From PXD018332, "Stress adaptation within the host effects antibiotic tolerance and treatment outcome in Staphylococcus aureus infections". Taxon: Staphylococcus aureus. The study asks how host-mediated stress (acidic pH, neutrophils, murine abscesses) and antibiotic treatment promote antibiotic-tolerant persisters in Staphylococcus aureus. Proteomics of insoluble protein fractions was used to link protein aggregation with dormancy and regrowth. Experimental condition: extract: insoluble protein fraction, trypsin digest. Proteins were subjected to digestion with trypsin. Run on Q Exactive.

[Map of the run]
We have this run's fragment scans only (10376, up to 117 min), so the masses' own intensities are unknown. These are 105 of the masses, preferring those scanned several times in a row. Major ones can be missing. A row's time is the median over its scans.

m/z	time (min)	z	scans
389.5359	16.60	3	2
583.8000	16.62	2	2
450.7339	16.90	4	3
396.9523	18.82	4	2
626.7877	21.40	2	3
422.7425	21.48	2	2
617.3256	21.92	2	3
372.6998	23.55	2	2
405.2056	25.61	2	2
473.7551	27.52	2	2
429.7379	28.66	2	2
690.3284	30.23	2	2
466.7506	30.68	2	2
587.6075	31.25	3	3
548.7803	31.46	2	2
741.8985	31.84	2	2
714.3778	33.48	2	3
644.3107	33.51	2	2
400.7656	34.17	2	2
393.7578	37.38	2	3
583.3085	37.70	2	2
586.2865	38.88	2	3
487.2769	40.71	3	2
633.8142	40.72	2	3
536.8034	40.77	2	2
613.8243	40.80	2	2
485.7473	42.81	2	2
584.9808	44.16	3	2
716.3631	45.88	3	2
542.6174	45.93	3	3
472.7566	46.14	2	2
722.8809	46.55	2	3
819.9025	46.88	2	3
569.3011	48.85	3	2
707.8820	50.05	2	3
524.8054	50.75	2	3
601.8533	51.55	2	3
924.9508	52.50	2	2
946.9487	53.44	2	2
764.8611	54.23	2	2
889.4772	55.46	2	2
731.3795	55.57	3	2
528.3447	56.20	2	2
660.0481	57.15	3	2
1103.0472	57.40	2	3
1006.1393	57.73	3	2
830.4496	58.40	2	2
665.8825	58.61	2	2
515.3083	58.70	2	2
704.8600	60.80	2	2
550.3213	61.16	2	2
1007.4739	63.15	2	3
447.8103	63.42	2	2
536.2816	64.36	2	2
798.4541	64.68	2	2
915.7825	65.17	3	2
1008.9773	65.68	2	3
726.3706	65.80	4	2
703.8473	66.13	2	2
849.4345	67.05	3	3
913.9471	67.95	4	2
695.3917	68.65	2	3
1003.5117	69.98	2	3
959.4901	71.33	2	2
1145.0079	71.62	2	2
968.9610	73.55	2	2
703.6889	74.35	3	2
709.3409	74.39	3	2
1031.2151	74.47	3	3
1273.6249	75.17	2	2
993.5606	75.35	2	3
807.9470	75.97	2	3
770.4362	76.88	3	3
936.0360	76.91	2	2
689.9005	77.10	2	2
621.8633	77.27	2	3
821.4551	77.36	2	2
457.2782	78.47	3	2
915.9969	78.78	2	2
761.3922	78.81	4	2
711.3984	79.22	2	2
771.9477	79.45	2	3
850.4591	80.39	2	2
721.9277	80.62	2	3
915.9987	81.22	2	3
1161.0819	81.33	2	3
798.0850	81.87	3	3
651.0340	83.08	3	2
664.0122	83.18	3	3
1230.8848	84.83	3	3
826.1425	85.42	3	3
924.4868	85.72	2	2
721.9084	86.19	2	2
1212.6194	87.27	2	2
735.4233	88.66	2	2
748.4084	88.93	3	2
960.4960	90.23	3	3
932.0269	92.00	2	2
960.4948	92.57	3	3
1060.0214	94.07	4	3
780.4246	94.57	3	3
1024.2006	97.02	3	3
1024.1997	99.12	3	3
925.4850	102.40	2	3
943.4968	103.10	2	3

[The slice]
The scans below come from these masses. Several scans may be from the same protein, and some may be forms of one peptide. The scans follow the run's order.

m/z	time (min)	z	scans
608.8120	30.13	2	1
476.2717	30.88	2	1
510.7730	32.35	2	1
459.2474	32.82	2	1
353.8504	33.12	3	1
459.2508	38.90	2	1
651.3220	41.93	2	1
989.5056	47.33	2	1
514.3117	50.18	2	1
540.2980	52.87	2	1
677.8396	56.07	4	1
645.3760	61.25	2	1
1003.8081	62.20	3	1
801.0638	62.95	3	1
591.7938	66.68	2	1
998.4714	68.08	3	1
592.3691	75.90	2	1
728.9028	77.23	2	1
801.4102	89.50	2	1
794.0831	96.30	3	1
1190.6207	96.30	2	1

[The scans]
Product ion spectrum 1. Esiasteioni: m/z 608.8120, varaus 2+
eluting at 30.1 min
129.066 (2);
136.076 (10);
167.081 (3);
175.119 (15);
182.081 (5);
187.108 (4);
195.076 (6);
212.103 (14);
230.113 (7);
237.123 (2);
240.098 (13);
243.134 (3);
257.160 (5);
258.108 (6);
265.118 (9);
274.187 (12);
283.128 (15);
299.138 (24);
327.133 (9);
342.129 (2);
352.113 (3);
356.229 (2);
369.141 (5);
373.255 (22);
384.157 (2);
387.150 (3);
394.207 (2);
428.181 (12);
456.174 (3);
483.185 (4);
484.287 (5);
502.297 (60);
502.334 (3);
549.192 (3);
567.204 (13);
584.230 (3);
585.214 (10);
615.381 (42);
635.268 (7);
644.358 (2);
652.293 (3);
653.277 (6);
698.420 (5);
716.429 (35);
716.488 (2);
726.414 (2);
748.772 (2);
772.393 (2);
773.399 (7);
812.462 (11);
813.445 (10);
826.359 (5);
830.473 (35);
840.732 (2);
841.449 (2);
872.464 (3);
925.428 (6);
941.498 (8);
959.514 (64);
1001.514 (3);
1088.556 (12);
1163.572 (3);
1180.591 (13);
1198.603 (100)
Peptide candidates:
1. QEENTIEVVR (0.90)
Peak labels:
* 175.119 = y1
* 230.113 = a2
* 240.098 = b2-H2O
* 243.134 = int IE
* 257.160 = y2-NH3
* 258.108 = b2
* 274.187 = y2
* 356.229 = y3-NH3
* 369.141 = b3-H2O
* 373.255 = y3
* 387.150 = b3
* 483.185 = b4-H2O
* 484.287 = y4-H2O
* 502.297 = y4
* 584.230 = b5-H2O
* 585.214 = b5-NH3
* 615.381 = y5
* 698.420 = y6-H2O
* 716.429 = y6
* 812.462 = y7-H2O
* 813.445 = y7-NH3
* 826.359 = b7-H2O
* 830.473 = y7
* 925.428 = b8-H2O
* 941.498 = y8-H2O
* 959.514 = y8
* 1088.556 = y9

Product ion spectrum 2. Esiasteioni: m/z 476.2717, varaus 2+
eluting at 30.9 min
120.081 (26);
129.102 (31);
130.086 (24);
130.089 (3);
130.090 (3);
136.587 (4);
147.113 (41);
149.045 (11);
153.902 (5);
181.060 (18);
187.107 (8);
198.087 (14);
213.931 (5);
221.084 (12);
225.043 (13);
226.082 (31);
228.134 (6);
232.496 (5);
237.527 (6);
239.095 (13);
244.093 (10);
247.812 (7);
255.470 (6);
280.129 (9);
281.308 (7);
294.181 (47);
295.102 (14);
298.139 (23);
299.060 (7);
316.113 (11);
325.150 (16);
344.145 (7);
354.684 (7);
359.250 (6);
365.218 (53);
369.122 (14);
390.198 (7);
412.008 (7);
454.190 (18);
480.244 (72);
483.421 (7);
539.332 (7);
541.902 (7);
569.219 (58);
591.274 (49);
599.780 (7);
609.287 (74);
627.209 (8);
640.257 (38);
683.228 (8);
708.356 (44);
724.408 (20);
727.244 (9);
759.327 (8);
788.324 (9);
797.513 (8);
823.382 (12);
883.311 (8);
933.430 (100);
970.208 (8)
Peptide candidates:
1. NIPVSFFK (0.30)
2. something unlisted (0.70)
Source protein: RNA-binding protein SAV0544 (SAV0544, P0A0G3), if the peptide is right
Peak labels:
* 120.081 = imm F
* 129.102 = y1-H2O
* 130.086 = y1-NH3
* 147.113 = y1
* 228.134 = b2
* 294.181 = y2
* 724.408 = y6
Likely interfering peptide: QDVEDAFK [z=2] - b2 244.093, y3 365.218, y4 480.244, y5 609.287, y6 708.356, y7 823.382

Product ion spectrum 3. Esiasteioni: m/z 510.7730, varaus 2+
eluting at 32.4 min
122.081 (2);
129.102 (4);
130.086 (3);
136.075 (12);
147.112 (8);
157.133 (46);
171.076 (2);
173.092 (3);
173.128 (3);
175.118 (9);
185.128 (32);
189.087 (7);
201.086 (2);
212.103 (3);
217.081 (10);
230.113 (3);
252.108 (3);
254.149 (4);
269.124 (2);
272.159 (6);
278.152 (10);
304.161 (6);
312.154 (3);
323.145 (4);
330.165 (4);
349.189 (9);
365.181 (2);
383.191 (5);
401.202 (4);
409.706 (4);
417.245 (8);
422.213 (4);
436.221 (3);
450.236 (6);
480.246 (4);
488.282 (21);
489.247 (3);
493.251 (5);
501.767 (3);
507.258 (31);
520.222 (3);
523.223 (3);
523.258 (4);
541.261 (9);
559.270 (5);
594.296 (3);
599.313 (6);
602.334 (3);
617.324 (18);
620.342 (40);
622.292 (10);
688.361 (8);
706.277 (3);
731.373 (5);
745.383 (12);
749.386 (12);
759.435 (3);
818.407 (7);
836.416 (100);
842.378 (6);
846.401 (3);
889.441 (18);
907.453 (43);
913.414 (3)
Peptide candidates:
1. LASELGTAMK (0.99)
Source protein: Pyridoxal 5'-phosphate synthase subunit PdxS (pdxS, P60797)
Peak labels:
* 129.102 = y1-H2O
* 130.086 = y1-NH3
* 147.112 = y1
* 157.133 = a2
* 173.092 = int TA
* 185.128 = b2
* 189.087 = int SE-CO
* 212.103 = int GTA-H2O
* 217.081 = int SE
* 230.113 = int GTA
* 254.149 = b3-H2O
* 272.159 = b3
* 278.152 = y2
* 312.154 = int SEL-H2O
* 330.165 = int SEL
* 349.189 = y3
* 383.191 = b4-H2O
* 401.202 = b4
* 409.706 = y8-H2O 2+
* 450.236 = y4
* 489.247 = y5-H2O
* 501.767 = precursor-H2O 2+
* 507.258 = y5
* 602.334 = y6-H2O
* 620.342 = y6
* 731.373 = y7-H2O
* 749.386 = y7
* 818.407 = y8-H2O
* 836.416 = y8
* 889.441 = y9-H2O
* 907.453 = y9

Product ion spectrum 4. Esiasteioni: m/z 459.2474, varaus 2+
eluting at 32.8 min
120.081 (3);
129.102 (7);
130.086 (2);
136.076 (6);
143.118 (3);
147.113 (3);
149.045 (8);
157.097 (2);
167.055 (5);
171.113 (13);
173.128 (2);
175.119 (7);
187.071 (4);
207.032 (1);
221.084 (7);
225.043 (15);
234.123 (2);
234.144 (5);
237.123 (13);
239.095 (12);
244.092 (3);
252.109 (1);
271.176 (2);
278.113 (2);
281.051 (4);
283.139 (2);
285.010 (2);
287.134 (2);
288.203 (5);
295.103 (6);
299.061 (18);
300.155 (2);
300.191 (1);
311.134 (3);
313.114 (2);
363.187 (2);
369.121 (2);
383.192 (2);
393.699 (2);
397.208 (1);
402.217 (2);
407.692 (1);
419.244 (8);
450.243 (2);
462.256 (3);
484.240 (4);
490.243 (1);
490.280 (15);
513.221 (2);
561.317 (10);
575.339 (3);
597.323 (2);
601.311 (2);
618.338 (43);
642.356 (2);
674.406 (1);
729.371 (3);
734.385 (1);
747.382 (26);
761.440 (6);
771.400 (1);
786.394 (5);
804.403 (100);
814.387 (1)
Peptide candidates:
1. IGEGAAMLR (0.99)
Source protein: Pyridoxal 5'-phosphate synthase subunit PdxS (pdxS, P60797)
Peak labels:
* 143.118 = a2
* 171.113 = b2
* 175.119 = y1
* 187.071 = int GE
* 244.092 = int GEG
* 271.176 = y2-NH3
* 288.203 = y2
* 300.155 = b3
* 393.699 = y8-H2O 2+
* 402.217 = y3-NH3
* 419.244 = y3
* 450.243 = precursor-H2O 2+
* 490.280 = y4
* 561.317 = y5
* 601.311 = y6-NH3
* 618.338 = y6
* 729.371 = y7-H2O
* 747.382 = y7
* 786.394 = y8-H2O
* 804.403 = y8

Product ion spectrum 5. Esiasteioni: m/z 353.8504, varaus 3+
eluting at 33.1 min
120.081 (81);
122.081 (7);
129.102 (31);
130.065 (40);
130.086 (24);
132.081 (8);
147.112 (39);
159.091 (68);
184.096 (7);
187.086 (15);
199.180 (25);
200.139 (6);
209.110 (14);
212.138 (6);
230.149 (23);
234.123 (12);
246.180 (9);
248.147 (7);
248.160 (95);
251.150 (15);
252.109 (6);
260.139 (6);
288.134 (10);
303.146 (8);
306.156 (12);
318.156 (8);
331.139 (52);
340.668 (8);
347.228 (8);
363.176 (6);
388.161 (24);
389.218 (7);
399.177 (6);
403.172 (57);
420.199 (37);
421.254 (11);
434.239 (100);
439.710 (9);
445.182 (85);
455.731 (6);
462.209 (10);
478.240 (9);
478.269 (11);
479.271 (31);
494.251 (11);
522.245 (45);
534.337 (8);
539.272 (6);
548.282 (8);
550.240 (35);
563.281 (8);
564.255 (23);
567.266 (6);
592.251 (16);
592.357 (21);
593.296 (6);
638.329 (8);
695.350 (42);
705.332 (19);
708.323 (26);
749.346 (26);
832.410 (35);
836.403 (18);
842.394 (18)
Peptide candidates:
1. NIHGGFWTK (0.99)
Source protein: UPF0316 protein SAV1911 (SAV1911, P61543)
Peak labels:
* 120.081 = imm F
* 129.102 = y1-H2O
* 130.086 = y1-NH3
* 147.112 = y1
* 159.091 = imm W
* 200.139 = a2
* 209.110 = y3-NH3 2+
* 230.149 = y2-H2O
* 248.160 = y2
* 252.109 = int HGG
* 399.177 = int HGGF
* 434.239 = y3
* 462.209 = b5-NH3
* 638.329 = y5
* 695.350 = y6
* 832.410 = y7

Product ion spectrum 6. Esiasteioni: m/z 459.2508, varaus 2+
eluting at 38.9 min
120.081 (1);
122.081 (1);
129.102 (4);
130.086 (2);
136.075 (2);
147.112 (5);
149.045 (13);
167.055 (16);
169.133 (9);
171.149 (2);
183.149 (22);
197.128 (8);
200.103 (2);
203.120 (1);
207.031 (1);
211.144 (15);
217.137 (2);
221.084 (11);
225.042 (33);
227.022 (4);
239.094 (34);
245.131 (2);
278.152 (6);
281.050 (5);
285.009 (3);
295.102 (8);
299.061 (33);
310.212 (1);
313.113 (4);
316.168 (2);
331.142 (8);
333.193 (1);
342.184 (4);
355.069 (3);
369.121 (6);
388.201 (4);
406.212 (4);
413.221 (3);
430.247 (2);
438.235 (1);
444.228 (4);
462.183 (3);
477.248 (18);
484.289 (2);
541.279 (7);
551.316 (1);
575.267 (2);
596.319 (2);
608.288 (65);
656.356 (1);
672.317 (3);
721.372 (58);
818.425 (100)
Peptide candidates:
1. VPLMAQMK (0.99)
Source protein: Probable nitrate transporter NarT (narT, Q99RP1)
Peak labels:
* 129.102 = y1-H2O
* 130.086 = y1-NH3
* 147.112 = y1
* 169.133 = a2
* 183.149 = int PL-CO
* 197.128 = b2
* 200.103 = int AQ
* 211.144 = int PL
* 217.137 = int LM-CO
* 245.131 = int LM
* 278.152 = y2
* 310.212 = b3
* 316.168 = int LMA
* 331.142 = int MAQ
* 342.184 = int PLM
* 388.201 = y3-H2O
* 406.212 = y3
* 413.221 = int PLMA
* 444.228 = int LMAQ
* 462.183 = int MAQM
* 477.248 = y4
* 541.279 = int PLMAQ
* 608.288 = y5
* 672.317 = int PLMAQM
* 721.372 = y6
* 818.425 = y7

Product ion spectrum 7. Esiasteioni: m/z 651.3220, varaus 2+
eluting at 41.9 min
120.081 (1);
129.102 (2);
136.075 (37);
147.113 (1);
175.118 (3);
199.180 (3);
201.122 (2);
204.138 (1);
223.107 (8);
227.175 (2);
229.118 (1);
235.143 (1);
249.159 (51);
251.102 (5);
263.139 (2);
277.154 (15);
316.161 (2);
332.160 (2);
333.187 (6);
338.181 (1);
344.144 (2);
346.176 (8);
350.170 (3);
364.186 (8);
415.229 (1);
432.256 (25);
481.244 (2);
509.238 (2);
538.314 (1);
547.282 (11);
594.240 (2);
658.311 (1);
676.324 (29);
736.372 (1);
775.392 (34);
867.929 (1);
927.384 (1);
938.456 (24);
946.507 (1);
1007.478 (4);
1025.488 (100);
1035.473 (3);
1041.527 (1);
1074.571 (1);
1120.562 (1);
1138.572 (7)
Peptide candidates:
1. YLSYVEDVGTR (0.99)
Source protein: Molybdenum cofactor biosynthesis protein B (EIG94_07155, A0AB74E2P0)
Peak labels:
* 136.075 = imm Y
* 175.118 = y1
* 201.122 = int LS
* 223.107 = int SY-CO
* 229.118 = int VE
* 235.143 = int YV-CO
* 249.159 = a2
* 251.102 = int SY
* 263.139 = int YV
* 277.154 = b2
* 316.161 = y3-NH3
* 332.160 = int SYV-H2O
* 333.187 = y3
* 344.144 = int VED
* 346.176 = b3-H2O
* 350.170 = int SYV
* 364.186 = b3
* 415.229 = y4-NH3
* 432.256 = y4
* 509.238 = b4-H2O
* 547.282 = y5
* 658.311 = y6-H2O
* 676.324 = y6
* 775.392 = y7
* 938.456 = y8
* 1007.478 = y9-H2O
* 1025.488 = y9
* 1120.562 = y10-H2O
* 1138.572 = y10

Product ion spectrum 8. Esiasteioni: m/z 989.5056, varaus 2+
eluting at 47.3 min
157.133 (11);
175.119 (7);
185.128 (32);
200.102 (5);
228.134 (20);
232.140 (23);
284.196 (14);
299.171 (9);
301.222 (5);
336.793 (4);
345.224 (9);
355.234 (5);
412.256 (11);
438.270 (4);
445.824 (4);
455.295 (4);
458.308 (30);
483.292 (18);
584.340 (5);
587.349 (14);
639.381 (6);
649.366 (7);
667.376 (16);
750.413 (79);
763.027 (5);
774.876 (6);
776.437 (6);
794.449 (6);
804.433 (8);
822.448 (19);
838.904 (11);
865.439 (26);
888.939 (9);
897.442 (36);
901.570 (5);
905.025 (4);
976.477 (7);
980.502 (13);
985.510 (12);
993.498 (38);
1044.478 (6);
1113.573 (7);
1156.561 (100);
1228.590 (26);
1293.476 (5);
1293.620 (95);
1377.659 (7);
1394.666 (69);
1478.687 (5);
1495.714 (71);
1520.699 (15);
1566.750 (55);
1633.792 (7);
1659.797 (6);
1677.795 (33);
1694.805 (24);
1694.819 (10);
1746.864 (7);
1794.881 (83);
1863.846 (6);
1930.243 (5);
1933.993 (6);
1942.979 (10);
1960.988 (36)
Peptide candidates:
1. AIVQATTHYQDYELIGR (0.99)
Source protein: Pyridoxal 5'-phosphate synthase subunit PdxS (pdxS, P60797)
Peak labels:
* 157.133 = a2
* 175.119 = y1
* 185.128 = b2
* 200.102 = int QA
* 228.134 = int VQ
* 232.140 = y2
* 284.196 = b3
* 299.171 = int VQA
* 345.224 = y3
* 412.256 = b4
* 455.295 = a5
* 458.308 = y4
* 483.292 = b5
* 584.340 = b6
* 587.349 = y5
* 667.376 = b7-H2O
* 750.413 = y6
* 774.876 = y13-H2O 2+
* 794.449 = a8
* 804.433 = b8-H2O
* 822.448 = b8
* 838.904 = y14-H2O 2+
* 865.439 = y7
* 897.442 = y15 2+
* 976.477 = y8-NH3
* 980.502 = precursor-H2O 2+
* 985.510 = b9
* 993.498 = y8
* 1113.573 = b10
* 1156.561 = y9
* 1228.590 = b11
* 1293.620 = y10
* 1394.666 = y11
* 1478.687 = y12-NH3
* 1495.714 = y12
* 1520.699 = b13
* 1566.750 = y13
* 1633.792 = b14
* 1677.795 = y14-NH3
* 1694.819 = y14
* 1746.864 = b15

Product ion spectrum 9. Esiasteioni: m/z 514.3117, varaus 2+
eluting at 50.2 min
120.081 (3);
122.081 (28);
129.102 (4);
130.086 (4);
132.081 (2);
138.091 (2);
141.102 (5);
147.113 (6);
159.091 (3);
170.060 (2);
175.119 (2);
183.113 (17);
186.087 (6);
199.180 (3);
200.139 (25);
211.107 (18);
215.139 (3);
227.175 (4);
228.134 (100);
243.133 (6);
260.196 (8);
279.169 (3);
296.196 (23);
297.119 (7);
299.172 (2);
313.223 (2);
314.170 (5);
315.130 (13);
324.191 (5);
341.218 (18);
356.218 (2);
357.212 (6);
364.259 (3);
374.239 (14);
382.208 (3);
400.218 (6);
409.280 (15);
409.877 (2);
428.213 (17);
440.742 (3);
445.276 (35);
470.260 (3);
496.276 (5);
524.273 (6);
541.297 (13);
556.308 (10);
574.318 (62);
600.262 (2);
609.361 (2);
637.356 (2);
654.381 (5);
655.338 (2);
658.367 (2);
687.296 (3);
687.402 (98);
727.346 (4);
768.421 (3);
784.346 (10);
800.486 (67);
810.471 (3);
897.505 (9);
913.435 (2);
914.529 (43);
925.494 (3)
Peptide candidates:
1. INILEANIK (0.99)
Source protein: Methionine import ATP-binding protein MetN 2 (metN2, Q99VG8)
Peak labels:
* 129.102 = y1-H2O
* 130.086 = y1-NH3
* 147.113 = y1
* 186.087 = int AN
* 199.180 = int IL-CO
* 200.139 = a2
* 211.107 = b2-NH3
* 215.139 = int LE-CO
* 227.175 = int IL
* 228.134 = b2
* 243.133 = int LE
* 260.196 = y2
* 297.119 = int EAN-H2O
* 299.172 = int ANI
* 313.223 = a3
* 314.170 = int LEA
* 315.130 = int EAN
* 324.191 = b3-NH3
* 341.218 = b3
* 356.218 = int ILE
* 357.212 = y3-NH3
* 374.239 = y3
* 428.213 = int LEAN
* 445.276 = y4
* 470.260 = int NILE
* 556.308 = y5-H2O
* 574.318 = y5
* 637.356 = b6-NH3
* 654.381 = b6
* 687.402 = y6
* 768.421 = b7
* 800.486 = y7
* 897.505 = y8-NH3
* 914.529 = y8

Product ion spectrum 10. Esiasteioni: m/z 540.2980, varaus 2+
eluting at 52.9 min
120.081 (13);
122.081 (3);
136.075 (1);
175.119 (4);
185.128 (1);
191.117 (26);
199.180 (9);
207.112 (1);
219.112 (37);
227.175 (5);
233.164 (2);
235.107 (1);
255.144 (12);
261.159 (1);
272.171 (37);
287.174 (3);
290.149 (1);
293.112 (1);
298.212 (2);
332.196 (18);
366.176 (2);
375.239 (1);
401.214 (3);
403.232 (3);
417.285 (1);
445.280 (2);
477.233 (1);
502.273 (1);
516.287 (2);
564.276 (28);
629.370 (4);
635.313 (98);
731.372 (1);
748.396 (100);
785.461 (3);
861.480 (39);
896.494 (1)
Peptide candidates:
1. AFIIAYEPR (0.99)
Source protein: UPF0316 protein SAV1911 (SAV1911, P61543)
Peak labels:
* 120.081 = imm F
* 136.075 = imm Y
* 175.119 = y1
* 185.128 = int IA
* 191.117 = a2
* 199.180 = int II-CO
* 207.112 = int AY-CO
* 219.112 = b2
* 227.175 = int II
* 233.164 = int FI-CO
* 235.107 = int AY
* 255.144 = y2-NH3
* 261.159 = int FI
* 272.171 = y2
* 293.112 = int YE
* 298.212 = int IIA
* 332.196 = b3
* 401.214 = y3
* 417.285 = a4
* 445.280 = b4
* 477.233 = int IAYE
* 564.276 = y4
* 635.313 = y5
* 731.372 = y6-NH3
* 748.396 = y6
* 861.480 = y7

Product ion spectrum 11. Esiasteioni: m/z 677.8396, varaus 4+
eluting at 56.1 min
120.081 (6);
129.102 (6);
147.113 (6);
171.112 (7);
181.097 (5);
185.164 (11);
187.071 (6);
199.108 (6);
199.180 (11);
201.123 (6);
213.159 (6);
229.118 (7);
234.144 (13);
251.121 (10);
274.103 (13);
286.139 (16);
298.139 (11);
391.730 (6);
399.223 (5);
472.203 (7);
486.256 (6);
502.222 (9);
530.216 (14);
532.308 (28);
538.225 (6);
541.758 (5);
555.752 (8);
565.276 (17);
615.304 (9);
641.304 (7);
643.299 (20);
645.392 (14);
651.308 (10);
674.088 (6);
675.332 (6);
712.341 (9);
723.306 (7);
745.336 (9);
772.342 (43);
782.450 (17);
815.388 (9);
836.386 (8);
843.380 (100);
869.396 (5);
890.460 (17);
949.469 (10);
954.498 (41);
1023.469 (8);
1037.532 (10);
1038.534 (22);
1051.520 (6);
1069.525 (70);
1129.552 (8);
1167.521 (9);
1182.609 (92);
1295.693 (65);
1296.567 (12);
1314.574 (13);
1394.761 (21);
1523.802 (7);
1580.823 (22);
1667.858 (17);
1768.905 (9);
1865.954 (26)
Peptide candidates:
1. MFNHLEAPTSGEVIIDGDHIGQLSK (0.99)
Source protein: Methionine import ATP-binding protein MetN 2 (metN2, Q99VG8)
Peak labels:
* 120.081 = imm F
* 129.102 = y1-H2O
* 147.113 = y1
* 171.112 = int IG
* 181.097 = int PT-H2O
* 185.164 = int VI-CO
* 187.071 = int GE
* 199.108 = int PT
* 201.123 = int LS
* 213.159 = int VI
* 229.118 = int EV
* 234.144 = y2
* 251.121 = a2
* 274.103 = int SGE
* 286.139 = int PTS
* 298.139 = int EAP
* 391.730 = y7 2+
* 399.223 = int GEVI
* 472.203 = int PTSGE
* 502.222 = a4
* 530.216 = b4
* 532.308 = y5
* 555.752 = b10-H2O 2+
* 615.304 = a5
* 643.299 = b5
* 645.392 = y6
* 772.342 = b6
* 782.450 = y7
* 815.388 = a7
* 843.380 = b7
* 954.498 = y9
* 1023.469 = b9-H2O
* 1051.520 = y10-H2O
* 1069.525 = y10
* 1167.521 = b11-H2O
* 1182.609 = y11
* 1295.693 = y12
* 1296.567 = b12-H2O
* 1314.574 = b12
* 1394.761 = y13
* 1523.802 = y14
* 1580.823 = y15
* 1667.858 = y16
* 1768.905 = y17
* 1865.954 = y18

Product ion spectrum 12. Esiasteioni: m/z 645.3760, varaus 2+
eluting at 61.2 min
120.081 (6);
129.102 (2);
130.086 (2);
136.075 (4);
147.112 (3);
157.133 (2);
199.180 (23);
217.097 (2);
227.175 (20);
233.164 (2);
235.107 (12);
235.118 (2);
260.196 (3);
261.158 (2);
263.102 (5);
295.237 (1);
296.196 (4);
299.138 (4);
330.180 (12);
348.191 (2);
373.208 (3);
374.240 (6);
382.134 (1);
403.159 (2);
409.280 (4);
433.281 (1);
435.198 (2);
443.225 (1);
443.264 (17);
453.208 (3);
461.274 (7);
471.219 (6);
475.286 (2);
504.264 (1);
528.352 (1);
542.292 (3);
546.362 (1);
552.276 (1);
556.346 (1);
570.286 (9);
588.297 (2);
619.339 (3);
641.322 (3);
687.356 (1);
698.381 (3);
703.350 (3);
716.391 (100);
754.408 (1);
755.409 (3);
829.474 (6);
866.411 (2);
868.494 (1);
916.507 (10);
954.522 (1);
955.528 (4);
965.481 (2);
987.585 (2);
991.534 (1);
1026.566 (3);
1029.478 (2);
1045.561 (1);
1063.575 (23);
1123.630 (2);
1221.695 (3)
Peptide candidates:
1. LIFSIPGSTGAVK (0.99)
Source protein: Molybdenum cofactor biosynthesis protein B (EIG94_07155, A0AB74E2P0)
Peak labels:
* 120.081 = imm F
* 129.102 = y1-H2O
* 130.086 = y1-NH3
* 147.112 = y1
* 199.180 = a2
* 217.097 = int FS-H2O
* 227.175 = b2
* 233.164 = int IF-CO
* 235.107 = int FS
* 261.158 = int IF
* 330.180 = int IFS-H2O
* 348.191 = int IFS
* 374.240 = b3
* 433.281 = a4
* 443.264 = b4-H2O
* 461.274 = b4
* 471.219 = int PGSTGA
* 475.286 = y5
* 556.346 = b5-H2O
* 619.339 = y7
* 698.381 = y8-H2O
* 716.391 = y8
* 829.474 = y9
* 916.507 = b9
* 955.528 = b10-H2O
* 1026.566 = b11-H2O
* 1045.561 = y11-H2O
* 1063.575 = y11
Likely interfering peptide: DFASLLHEDLK [z=2] - y2 260.196, b2 263.102, y4 504.264, y5 641.322, y6 754.408, y8 954.522

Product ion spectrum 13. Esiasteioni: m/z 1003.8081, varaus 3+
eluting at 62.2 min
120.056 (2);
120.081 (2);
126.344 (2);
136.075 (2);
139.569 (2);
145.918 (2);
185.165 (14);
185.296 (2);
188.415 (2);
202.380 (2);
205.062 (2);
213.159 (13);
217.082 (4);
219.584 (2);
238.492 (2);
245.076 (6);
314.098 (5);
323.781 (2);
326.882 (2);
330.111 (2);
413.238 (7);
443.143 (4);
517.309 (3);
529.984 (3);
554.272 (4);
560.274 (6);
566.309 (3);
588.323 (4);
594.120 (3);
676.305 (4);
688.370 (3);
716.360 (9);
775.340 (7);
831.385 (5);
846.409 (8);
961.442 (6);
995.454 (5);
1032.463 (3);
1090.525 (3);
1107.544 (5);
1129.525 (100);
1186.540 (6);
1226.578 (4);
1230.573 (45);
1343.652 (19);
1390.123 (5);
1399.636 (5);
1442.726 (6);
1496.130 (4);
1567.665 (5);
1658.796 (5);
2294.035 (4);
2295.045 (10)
Peptide candidates:
1. VLEAM[Oxidation]GVDYIDESEVLTPADEEYHLR (0.99)
Source protein: Pyridoxal 5'-phosphate synthase subunit PdxS (pdxS, P60797)
Peak labels:
* 136.075 = imm Y
* 185.165 = a2
* 205.062 = int M[Oxidation]G
* 213.159 = b2
* 217.082 = int ES
* 245.076 = int DE
* 413.238 = b4
* 560.274 = b5
* 588.323 = y4
* 688.370 = a7
* 716.360 = b7
* 831.385 = b8
* 846.409 = y6
* 961.442 = y7
* 1032.463 = y8
* 1107.544 = b10
* 1129.525 = y9
* 1230.573 = y10
* 1343.652 = y11
* 1390.123 = y24-H2O 2+
* 1442.726 = y12
* 1567.665 = b14
* 1658.796 = y14
* 2294.035 = y19
* 2295.045 = y19 M+1

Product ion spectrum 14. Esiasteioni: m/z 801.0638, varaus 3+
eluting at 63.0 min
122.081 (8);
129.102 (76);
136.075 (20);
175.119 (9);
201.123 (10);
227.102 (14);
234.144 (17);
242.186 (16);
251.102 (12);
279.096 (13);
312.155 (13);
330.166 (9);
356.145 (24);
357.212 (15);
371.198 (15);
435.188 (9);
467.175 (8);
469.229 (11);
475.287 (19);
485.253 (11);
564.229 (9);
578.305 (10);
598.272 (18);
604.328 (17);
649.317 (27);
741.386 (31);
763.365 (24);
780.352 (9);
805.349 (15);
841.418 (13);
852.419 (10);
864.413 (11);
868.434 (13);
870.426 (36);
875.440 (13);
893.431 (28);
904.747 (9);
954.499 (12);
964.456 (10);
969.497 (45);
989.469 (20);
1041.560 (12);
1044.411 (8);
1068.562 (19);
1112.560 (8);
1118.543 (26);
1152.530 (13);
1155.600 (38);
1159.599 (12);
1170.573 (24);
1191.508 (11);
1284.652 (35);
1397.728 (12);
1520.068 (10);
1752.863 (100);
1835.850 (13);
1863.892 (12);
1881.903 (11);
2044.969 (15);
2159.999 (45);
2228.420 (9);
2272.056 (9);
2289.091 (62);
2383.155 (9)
Peptide candidates:
1. LKDYEPEELESVVEHEIQSK (0.99)
Source protein: UPF0316 protein SAV1911 (SAV1911, P61543)
Peak labels:
* 129.102 = y1-H2O
* 136.075 = imm Y
* 227.102 = int EP
* 234.144 = y2
* 242.186 = b2
* 251.102 = int DY-CO
* 279.096 = int DY
* 312.155 = int LES-H2O
* 330.166 = int LES
* 356.145 = int EPE
* 357.212 = b3
* 371.198 = y6 2+
* 469.229 = int PEEL
* 475.287 = y4
* 485.253 = y8 2+
* 578.305 = y10 2+
* 598.272 = int PEELE
* 604.328 = y5
* 649.317 = b5
* 741.386 = y6
* 763.365 = y19 3+
* 852.419 = y7-H2O
* 870.426 = y7
* 969.497 = y8
* 1068.562 = y9
* 1155.600 = y10
* 1284.652 = y11
* 1397.728 = y12
* 1752.863 = y15
* 1863.892 = y16-H2O
* 1881.903 = y16
* 2044.969 = y17
* 2159.999 = y18

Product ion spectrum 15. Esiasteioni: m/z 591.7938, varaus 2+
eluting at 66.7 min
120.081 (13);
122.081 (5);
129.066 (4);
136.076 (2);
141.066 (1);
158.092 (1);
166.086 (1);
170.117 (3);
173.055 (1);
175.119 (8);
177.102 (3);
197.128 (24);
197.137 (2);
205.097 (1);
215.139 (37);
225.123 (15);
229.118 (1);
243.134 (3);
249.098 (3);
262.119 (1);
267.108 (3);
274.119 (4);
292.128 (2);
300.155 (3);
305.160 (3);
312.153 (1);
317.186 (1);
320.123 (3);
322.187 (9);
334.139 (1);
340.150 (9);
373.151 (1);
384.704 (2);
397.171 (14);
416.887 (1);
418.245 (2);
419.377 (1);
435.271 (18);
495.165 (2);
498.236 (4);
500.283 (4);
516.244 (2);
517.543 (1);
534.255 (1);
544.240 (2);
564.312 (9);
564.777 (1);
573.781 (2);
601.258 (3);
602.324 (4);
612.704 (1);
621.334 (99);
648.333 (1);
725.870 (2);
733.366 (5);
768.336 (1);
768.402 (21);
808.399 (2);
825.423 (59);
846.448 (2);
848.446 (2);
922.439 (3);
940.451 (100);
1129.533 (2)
Peptide candidates:
1. EIDGFGELFR (0.99)
Source protein: Molybdenum cofactor biosynthesis protein B (EIG94_07155, A0AB74E2P0)
Peak labels:
* 120.081 = imm F
* 158.092 = y1-NH3
* 173.055 = int DG
* 175.119 = y1
* 177.102 = int GF-CO
* 205.097 = int GF
* 215.139 = a2
* 225.123 = b2-H2O
* 229.118 = int ID
* 243.134 = b2
* 262.119 = int GFG
* 300.155 = int GEL
* 305.160 = y2-NH3
* 320.123 = int DGF
* 322.187 = y2
* 334.139 = int FGE
* 340.150 = b3-H2O
* 384.704 = y6 2+
* 397.171 = b4-H2O
* 418.245 = y3-NH3
* 435.271 = y3
* 544.240 = b5-H2O
* 564.312 = y4
* 601.258 = b6-H2O
* 621.334 = y5
* 768.402 = y6
* 808.399 = y7-NH3
* 825.423 = y7
* 922.439 = y8-H2O
* 940.451 = y8

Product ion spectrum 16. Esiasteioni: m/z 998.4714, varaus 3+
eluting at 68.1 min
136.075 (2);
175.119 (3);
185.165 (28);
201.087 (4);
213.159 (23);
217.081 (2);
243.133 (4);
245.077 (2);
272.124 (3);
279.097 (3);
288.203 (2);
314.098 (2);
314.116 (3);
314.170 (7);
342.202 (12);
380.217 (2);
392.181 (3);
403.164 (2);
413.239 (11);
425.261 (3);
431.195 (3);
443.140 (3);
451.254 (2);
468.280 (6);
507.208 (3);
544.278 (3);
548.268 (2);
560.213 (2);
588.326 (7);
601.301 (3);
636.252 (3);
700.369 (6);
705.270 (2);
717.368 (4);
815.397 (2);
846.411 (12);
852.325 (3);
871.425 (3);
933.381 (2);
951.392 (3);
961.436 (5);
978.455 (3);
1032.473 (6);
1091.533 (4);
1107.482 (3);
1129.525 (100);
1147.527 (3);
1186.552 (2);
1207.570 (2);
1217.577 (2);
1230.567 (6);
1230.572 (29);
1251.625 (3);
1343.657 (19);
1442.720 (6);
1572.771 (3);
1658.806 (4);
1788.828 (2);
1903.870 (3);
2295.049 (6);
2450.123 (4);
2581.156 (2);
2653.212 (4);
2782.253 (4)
Against scan 13, this peptide measures about 16.01 Da lighter. Recurring here: that scan's y6, y7, y8, y9, y10, y11, y12 and y14. Moved by the same mass: scan 13's b10 to 1091.533.
Peptide candidates:
1. VLEAMGVDYIDESEVLTPADEEYHLR (0.99)
Source protein: Pyridoxal 5'-phosphate synthase subunit PdxS (pdxS, P60797)
Peak labels:
* 136.075 = imm Y
* 175.119 = y1
* 185.165 = a2
* 201.087 = int EA
* 213.159 = b2
* 217.081 = int ES
* 243.133 = int LE
* 245.077 = int DE
* 272.124 = int GVD
* 279.097 = int DY
* 288.203 = y2
* 314.170 = int LEA
* 342.202 = b3
* 392.181 = int DYI
* 403.164 = int MGVD
* 413.239 = b4
* 425.261 = y3
* 507.208 = int DYID
* 544.278 = b5
* 588.326 = y4
* 601.301 = b6
* 700.369 = b7
* 705.270 = int PADEEY
* 717.368 = y5
* 815.397 = b8
* 846.411 = y6
* 961.436 = y7
* 978.455 = b9
* 1032.473 = y8
* 1091.533 = b10
* 1129.525 = y9
* 1147.527 = y19 2+
* 1230.572 = y10
* 1343.657 = y11
* 1442.720 = y12
* 1658.806 = y14
* 2450.123 = y21
* 2581.156 = y22

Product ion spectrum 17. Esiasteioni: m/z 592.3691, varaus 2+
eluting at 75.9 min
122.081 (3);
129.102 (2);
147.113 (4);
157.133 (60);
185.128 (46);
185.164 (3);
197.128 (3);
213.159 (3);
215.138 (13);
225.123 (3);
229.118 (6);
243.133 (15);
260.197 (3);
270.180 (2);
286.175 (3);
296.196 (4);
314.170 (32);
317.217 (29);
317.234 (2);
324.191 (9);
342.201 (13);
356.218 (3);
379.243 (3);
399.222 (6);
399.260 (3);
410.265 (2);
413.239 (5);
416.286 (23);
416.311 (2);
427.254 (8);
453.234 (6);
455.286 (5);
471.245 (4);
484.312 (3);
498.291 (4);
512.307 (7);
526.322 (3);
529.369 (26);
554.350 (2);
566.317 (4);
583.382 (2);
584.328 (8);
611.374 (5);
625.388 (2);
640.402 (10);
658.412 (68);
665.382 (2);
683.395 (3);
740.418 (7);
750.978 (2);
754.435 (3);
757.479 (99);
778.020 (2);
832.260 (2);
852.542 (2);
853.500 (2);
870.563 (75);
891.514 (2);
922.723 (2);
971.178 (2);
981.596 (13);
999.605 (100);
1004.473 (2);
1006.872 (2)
Peptide candidates:
1. ALELVELVGLK (0.99)
Source protein: Methionine import ATP-binding protein MetN 2 (metN2, Q99VG8)
Peak labels:
* 129.102 = y1-H2O
* 147.113 = y1
* 157.133 = a2
* 185.128 = b2
* 185.164 = int LV-CO
* 213.159 = int LV
* 215.138 = int LE-CO
* 225.123 = int LE-H2O
* 229.118 = int VE
* 243.133 = int LE
* 260.197 = y2
* 270.180 = int LVG
* 286.175 = a3
* 314.170 = b3
* 317.217 = y3
* 324.191 = int ELV-H2O
* 342.201 = int ELV
* 356.218 = int LEL
* 379.243 = y7 2+
* 399.222 = int ELVG
* 399.260 = y4-NH3
* 416.286 = y4
* 427.254 = b4
* 455.286 = int LELV
* 471.245 = int ELVE
* 526.322 = b5
* 529.369 = y5
* 640.402 = y6-H2O
* 658.412 = y6
* 757.479 = y7
* 870.563 = y8
* 981.596 = y9-H2O
* 999.605 = y9

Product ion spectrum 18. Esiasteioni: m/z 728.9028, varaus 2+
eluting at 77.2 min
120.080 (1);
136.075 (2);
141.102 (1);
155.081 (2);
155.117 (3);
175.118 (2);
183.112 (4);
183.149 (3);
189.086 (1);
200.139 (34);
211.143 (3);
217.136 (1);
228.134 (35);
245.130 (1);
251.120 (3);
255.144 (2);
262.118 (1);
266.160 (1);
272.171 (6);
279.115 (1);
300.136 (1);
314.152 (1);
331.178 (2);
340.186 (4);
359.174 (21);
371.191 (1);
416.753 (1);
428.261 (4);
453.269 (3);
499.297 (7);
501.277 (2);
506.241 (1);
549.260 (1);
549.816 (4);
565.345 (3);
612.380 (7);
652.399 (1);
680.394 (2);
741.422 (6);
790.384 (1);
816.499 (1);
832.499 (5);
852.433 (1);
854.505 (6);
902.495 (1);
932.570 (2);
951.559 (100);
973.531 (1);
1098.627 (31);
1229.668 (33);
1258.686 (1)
Peptide candidates:
1. NIMFPLEIAGVPR (0.99)
Source protein: Methionine import ATP-binding protein MetN 2 (metN2, Q99VG8)
Peak labels:
* 120.080 = imm F
* 175.118 = y1
* 183.149 = int PL-CO
* 200.139 = a2
* 211.143 = int PL
* 217.136 = int IM-CO
* 228.134 = b2
* 245.130 = int IM
* 251.120 = int MF-CO
* 255.144 = y2-NH3
* 272.171 = y2
* 279.115 = int MF
* 331.178 = a3
* 340.186 = int PLE
* 359.174 = b3
* 371.191 = int EIAG
* 428.261 = y4
* 453.269 = int PLEI
* 499.297 = y5
* 506.241 = b4
* 549.816 = y10 2+
* 612.380 = y6
* 741.422 = y7
* 854.505 = y8
* 951.559 = y9
* 1098.627 = y10
* 1229.668 = y11

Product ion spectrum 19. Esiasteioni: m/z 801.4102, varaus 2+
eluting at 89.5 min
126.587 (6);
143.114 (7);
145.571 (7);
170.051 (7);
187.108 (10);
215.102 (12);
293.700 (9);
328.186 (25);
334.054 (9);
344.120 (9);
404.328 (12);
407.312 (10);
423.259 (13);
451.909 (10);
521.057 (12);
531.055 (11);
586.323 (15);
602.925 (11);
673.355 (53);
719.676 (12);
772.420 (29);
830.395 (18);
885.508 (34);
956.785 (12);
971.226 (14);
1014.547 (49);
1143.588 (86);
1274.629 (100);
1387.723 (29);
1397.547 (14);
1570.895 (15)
Peptide candidates:
1. DVIMEELVSYYLK (0.99)
Source protein: UPF0297 protein SAV1617 (SAV1617, P60358)
Peak labels:
* 187.108 = a2
* 215.102 = b2
* 328.186 = b3
* 423.259 = y3
* 586.323 = y4
* 673.355 = y5
* 772.420 = y6
* 830.395 = b7
* 885.508 = y7
* 1014.547 = y8
* 1143.588 = y9
* 1274.629 = y10
* 1387.723 = y11

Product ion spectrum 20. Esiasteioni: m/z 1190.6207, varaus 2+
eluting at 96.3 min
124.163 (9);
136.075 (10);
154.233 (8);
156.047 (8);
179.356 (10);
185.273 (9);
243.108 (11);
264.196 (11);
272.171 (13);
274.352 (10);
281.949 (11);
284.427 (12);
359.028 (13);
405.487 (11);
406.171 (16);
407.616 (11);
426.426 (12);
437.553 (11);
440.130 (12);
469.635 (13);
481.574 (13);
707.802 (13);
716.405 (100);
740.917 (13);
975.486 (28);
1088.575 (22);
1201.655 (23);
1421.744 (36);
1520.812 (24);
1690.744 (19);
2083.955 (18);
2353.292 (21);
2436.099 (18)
Peptide candidates:
1. GYNAVNQIVGYLLSGDPAYIPR (0.90)
Source protein: UPF0297 protein SAV1617 (SAV1617, P60358)
Peak labels:
* 136.075 = imm Y
* 243.108 = int NQ
* 272.171 = y2
* 406.171 = b4
* 716.405 = y6
* 975.486 = y9
* 1088.575 = y10
* 1201.655 = y11
* 1421.744 = y13
* 1520.812 = y14

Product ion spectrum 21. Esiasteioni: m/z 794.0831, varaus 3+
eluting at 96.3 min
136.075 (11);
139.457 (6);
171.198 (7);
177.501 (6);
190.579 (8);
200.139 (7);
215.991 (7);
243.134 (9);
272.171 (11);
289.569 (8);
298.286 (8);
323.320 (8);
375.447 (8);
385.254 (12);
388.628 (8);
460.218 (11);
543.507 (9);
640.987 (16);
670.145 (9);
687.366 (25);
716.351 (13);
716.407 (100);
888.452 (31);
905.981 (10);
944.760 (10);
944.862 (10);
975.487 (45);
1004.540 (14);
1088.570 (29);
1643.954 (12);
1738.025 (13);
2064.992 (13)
The same neutral mass as scan 20, at another charge and at about the same time. Recurring here: that scan's y2, y6, y9 and y10.
Peptide candidates:
1. GYNAVNQIVGYLLSGDPAYIPR (0.90)
Source protein: UPF0297 protein SAV1617 (SAV1617, P60358)
Peak labels:
* 136.075 = imm Y
* 272.171 = y2
* 385.254 = y3
* 716.407 = y6
* 888.452 = y8
* 975.487 = y9
* 1088.570 = y10

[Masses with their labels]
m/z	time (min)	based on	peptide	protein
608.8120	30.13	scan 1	QEENTIEVVR	-
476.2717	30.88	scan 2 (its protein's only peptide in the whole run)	NIPVSFFK (only a guess)	SAV0544, if the peptide is right (rests on one peptide)
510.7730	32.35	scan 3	LASELGTAMK	pdxS
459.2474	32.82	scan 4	IGEGAAMLR	pdxS
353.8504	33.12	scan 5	NIHGGFWTK	SAV1911
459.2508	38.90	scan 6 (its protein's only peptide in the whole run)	VPLMAQMK	narT (rests on one peptide)
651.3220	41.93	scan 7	YLSYVEDVGTR	Molybdenum cofactor biosynthesis protein B (A0AB74E2P0)
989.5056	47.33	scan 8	AIVQATTHYQDYELIGR	pdxS
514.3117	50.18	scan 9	INILEANIK	metN2
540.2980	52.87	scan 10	AFIIAYEPR	SAV1911
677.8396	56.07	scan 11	MFNHLEAPTSGEVIIDGDHIGQLSK	metN2
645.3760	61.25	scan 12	LIFSIPGSTGAVK	Molybdenum cofactor biosynthesis protein B (A0AB74E2P0)
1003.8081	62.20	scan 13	VLEAM[Oxidation]GVDYIDESEVLTPADEEYHLR	pdxS
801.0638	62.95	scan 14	LKDYEPEELESVVEHEIQSK	SAV1911
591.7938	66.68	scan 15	EIDGFGELFR	Molybdenum cofactor biosynthesis protein B (A0AB74E2P0)
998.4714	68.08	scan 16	VLEAMGVDYIDESEVLTPADEEYHLR	pdxS
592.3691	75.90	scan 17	ALELVELVGLK	metN2
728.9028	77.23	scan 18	NIMFPLEIAGVPR	metN2
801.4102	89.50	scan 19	DVIMEELVSYYLK	SAV1617
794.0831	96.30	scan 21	GYNAVNQIVGYLLSGDPAYIPR	SAV1617
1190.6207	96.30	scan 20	GYNAVNQIVGYLLSGDPAYIPR	SAV1617

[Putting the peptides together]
- Scans 3, 4, 8, 13 and 16: 4 peptides of Pyridoxal 5'-phosphate synthase subunit PdxS (pdxS, P60797). These scans cover residues 93-118, 140-148 and 251-277 of its 295 residues.
- Scans 5, 10 and 14: 3 peptides of UPF0316 protein SAV1911 (SAV1911, P61543). These scans cover residues 157-174 and 181-200 of its 200 residues.
- Scans 7, 12 and 15: 3 peptides of Molybdenum cofactor biosynthesis protein B (EIG94_07155, A0AB74E2P0). These scans cover residues 101-121 and 136-148 of its 168 residues.
- Scans 9, 11, 17 and 18: 4 peptides of Methionine import ATP-binding protein MetN 2 (metN2, Q99VG8). These scans cover residues 50-74, 102-114, 121-131 and 291-299 of its 341 residues.
- Scans 19, 20 and 21: 2 peptides of UPF0297 protein SAV1617 (SAV1617, P60358). These scans cover residues 35-56 and 70-82 of its 86 residues.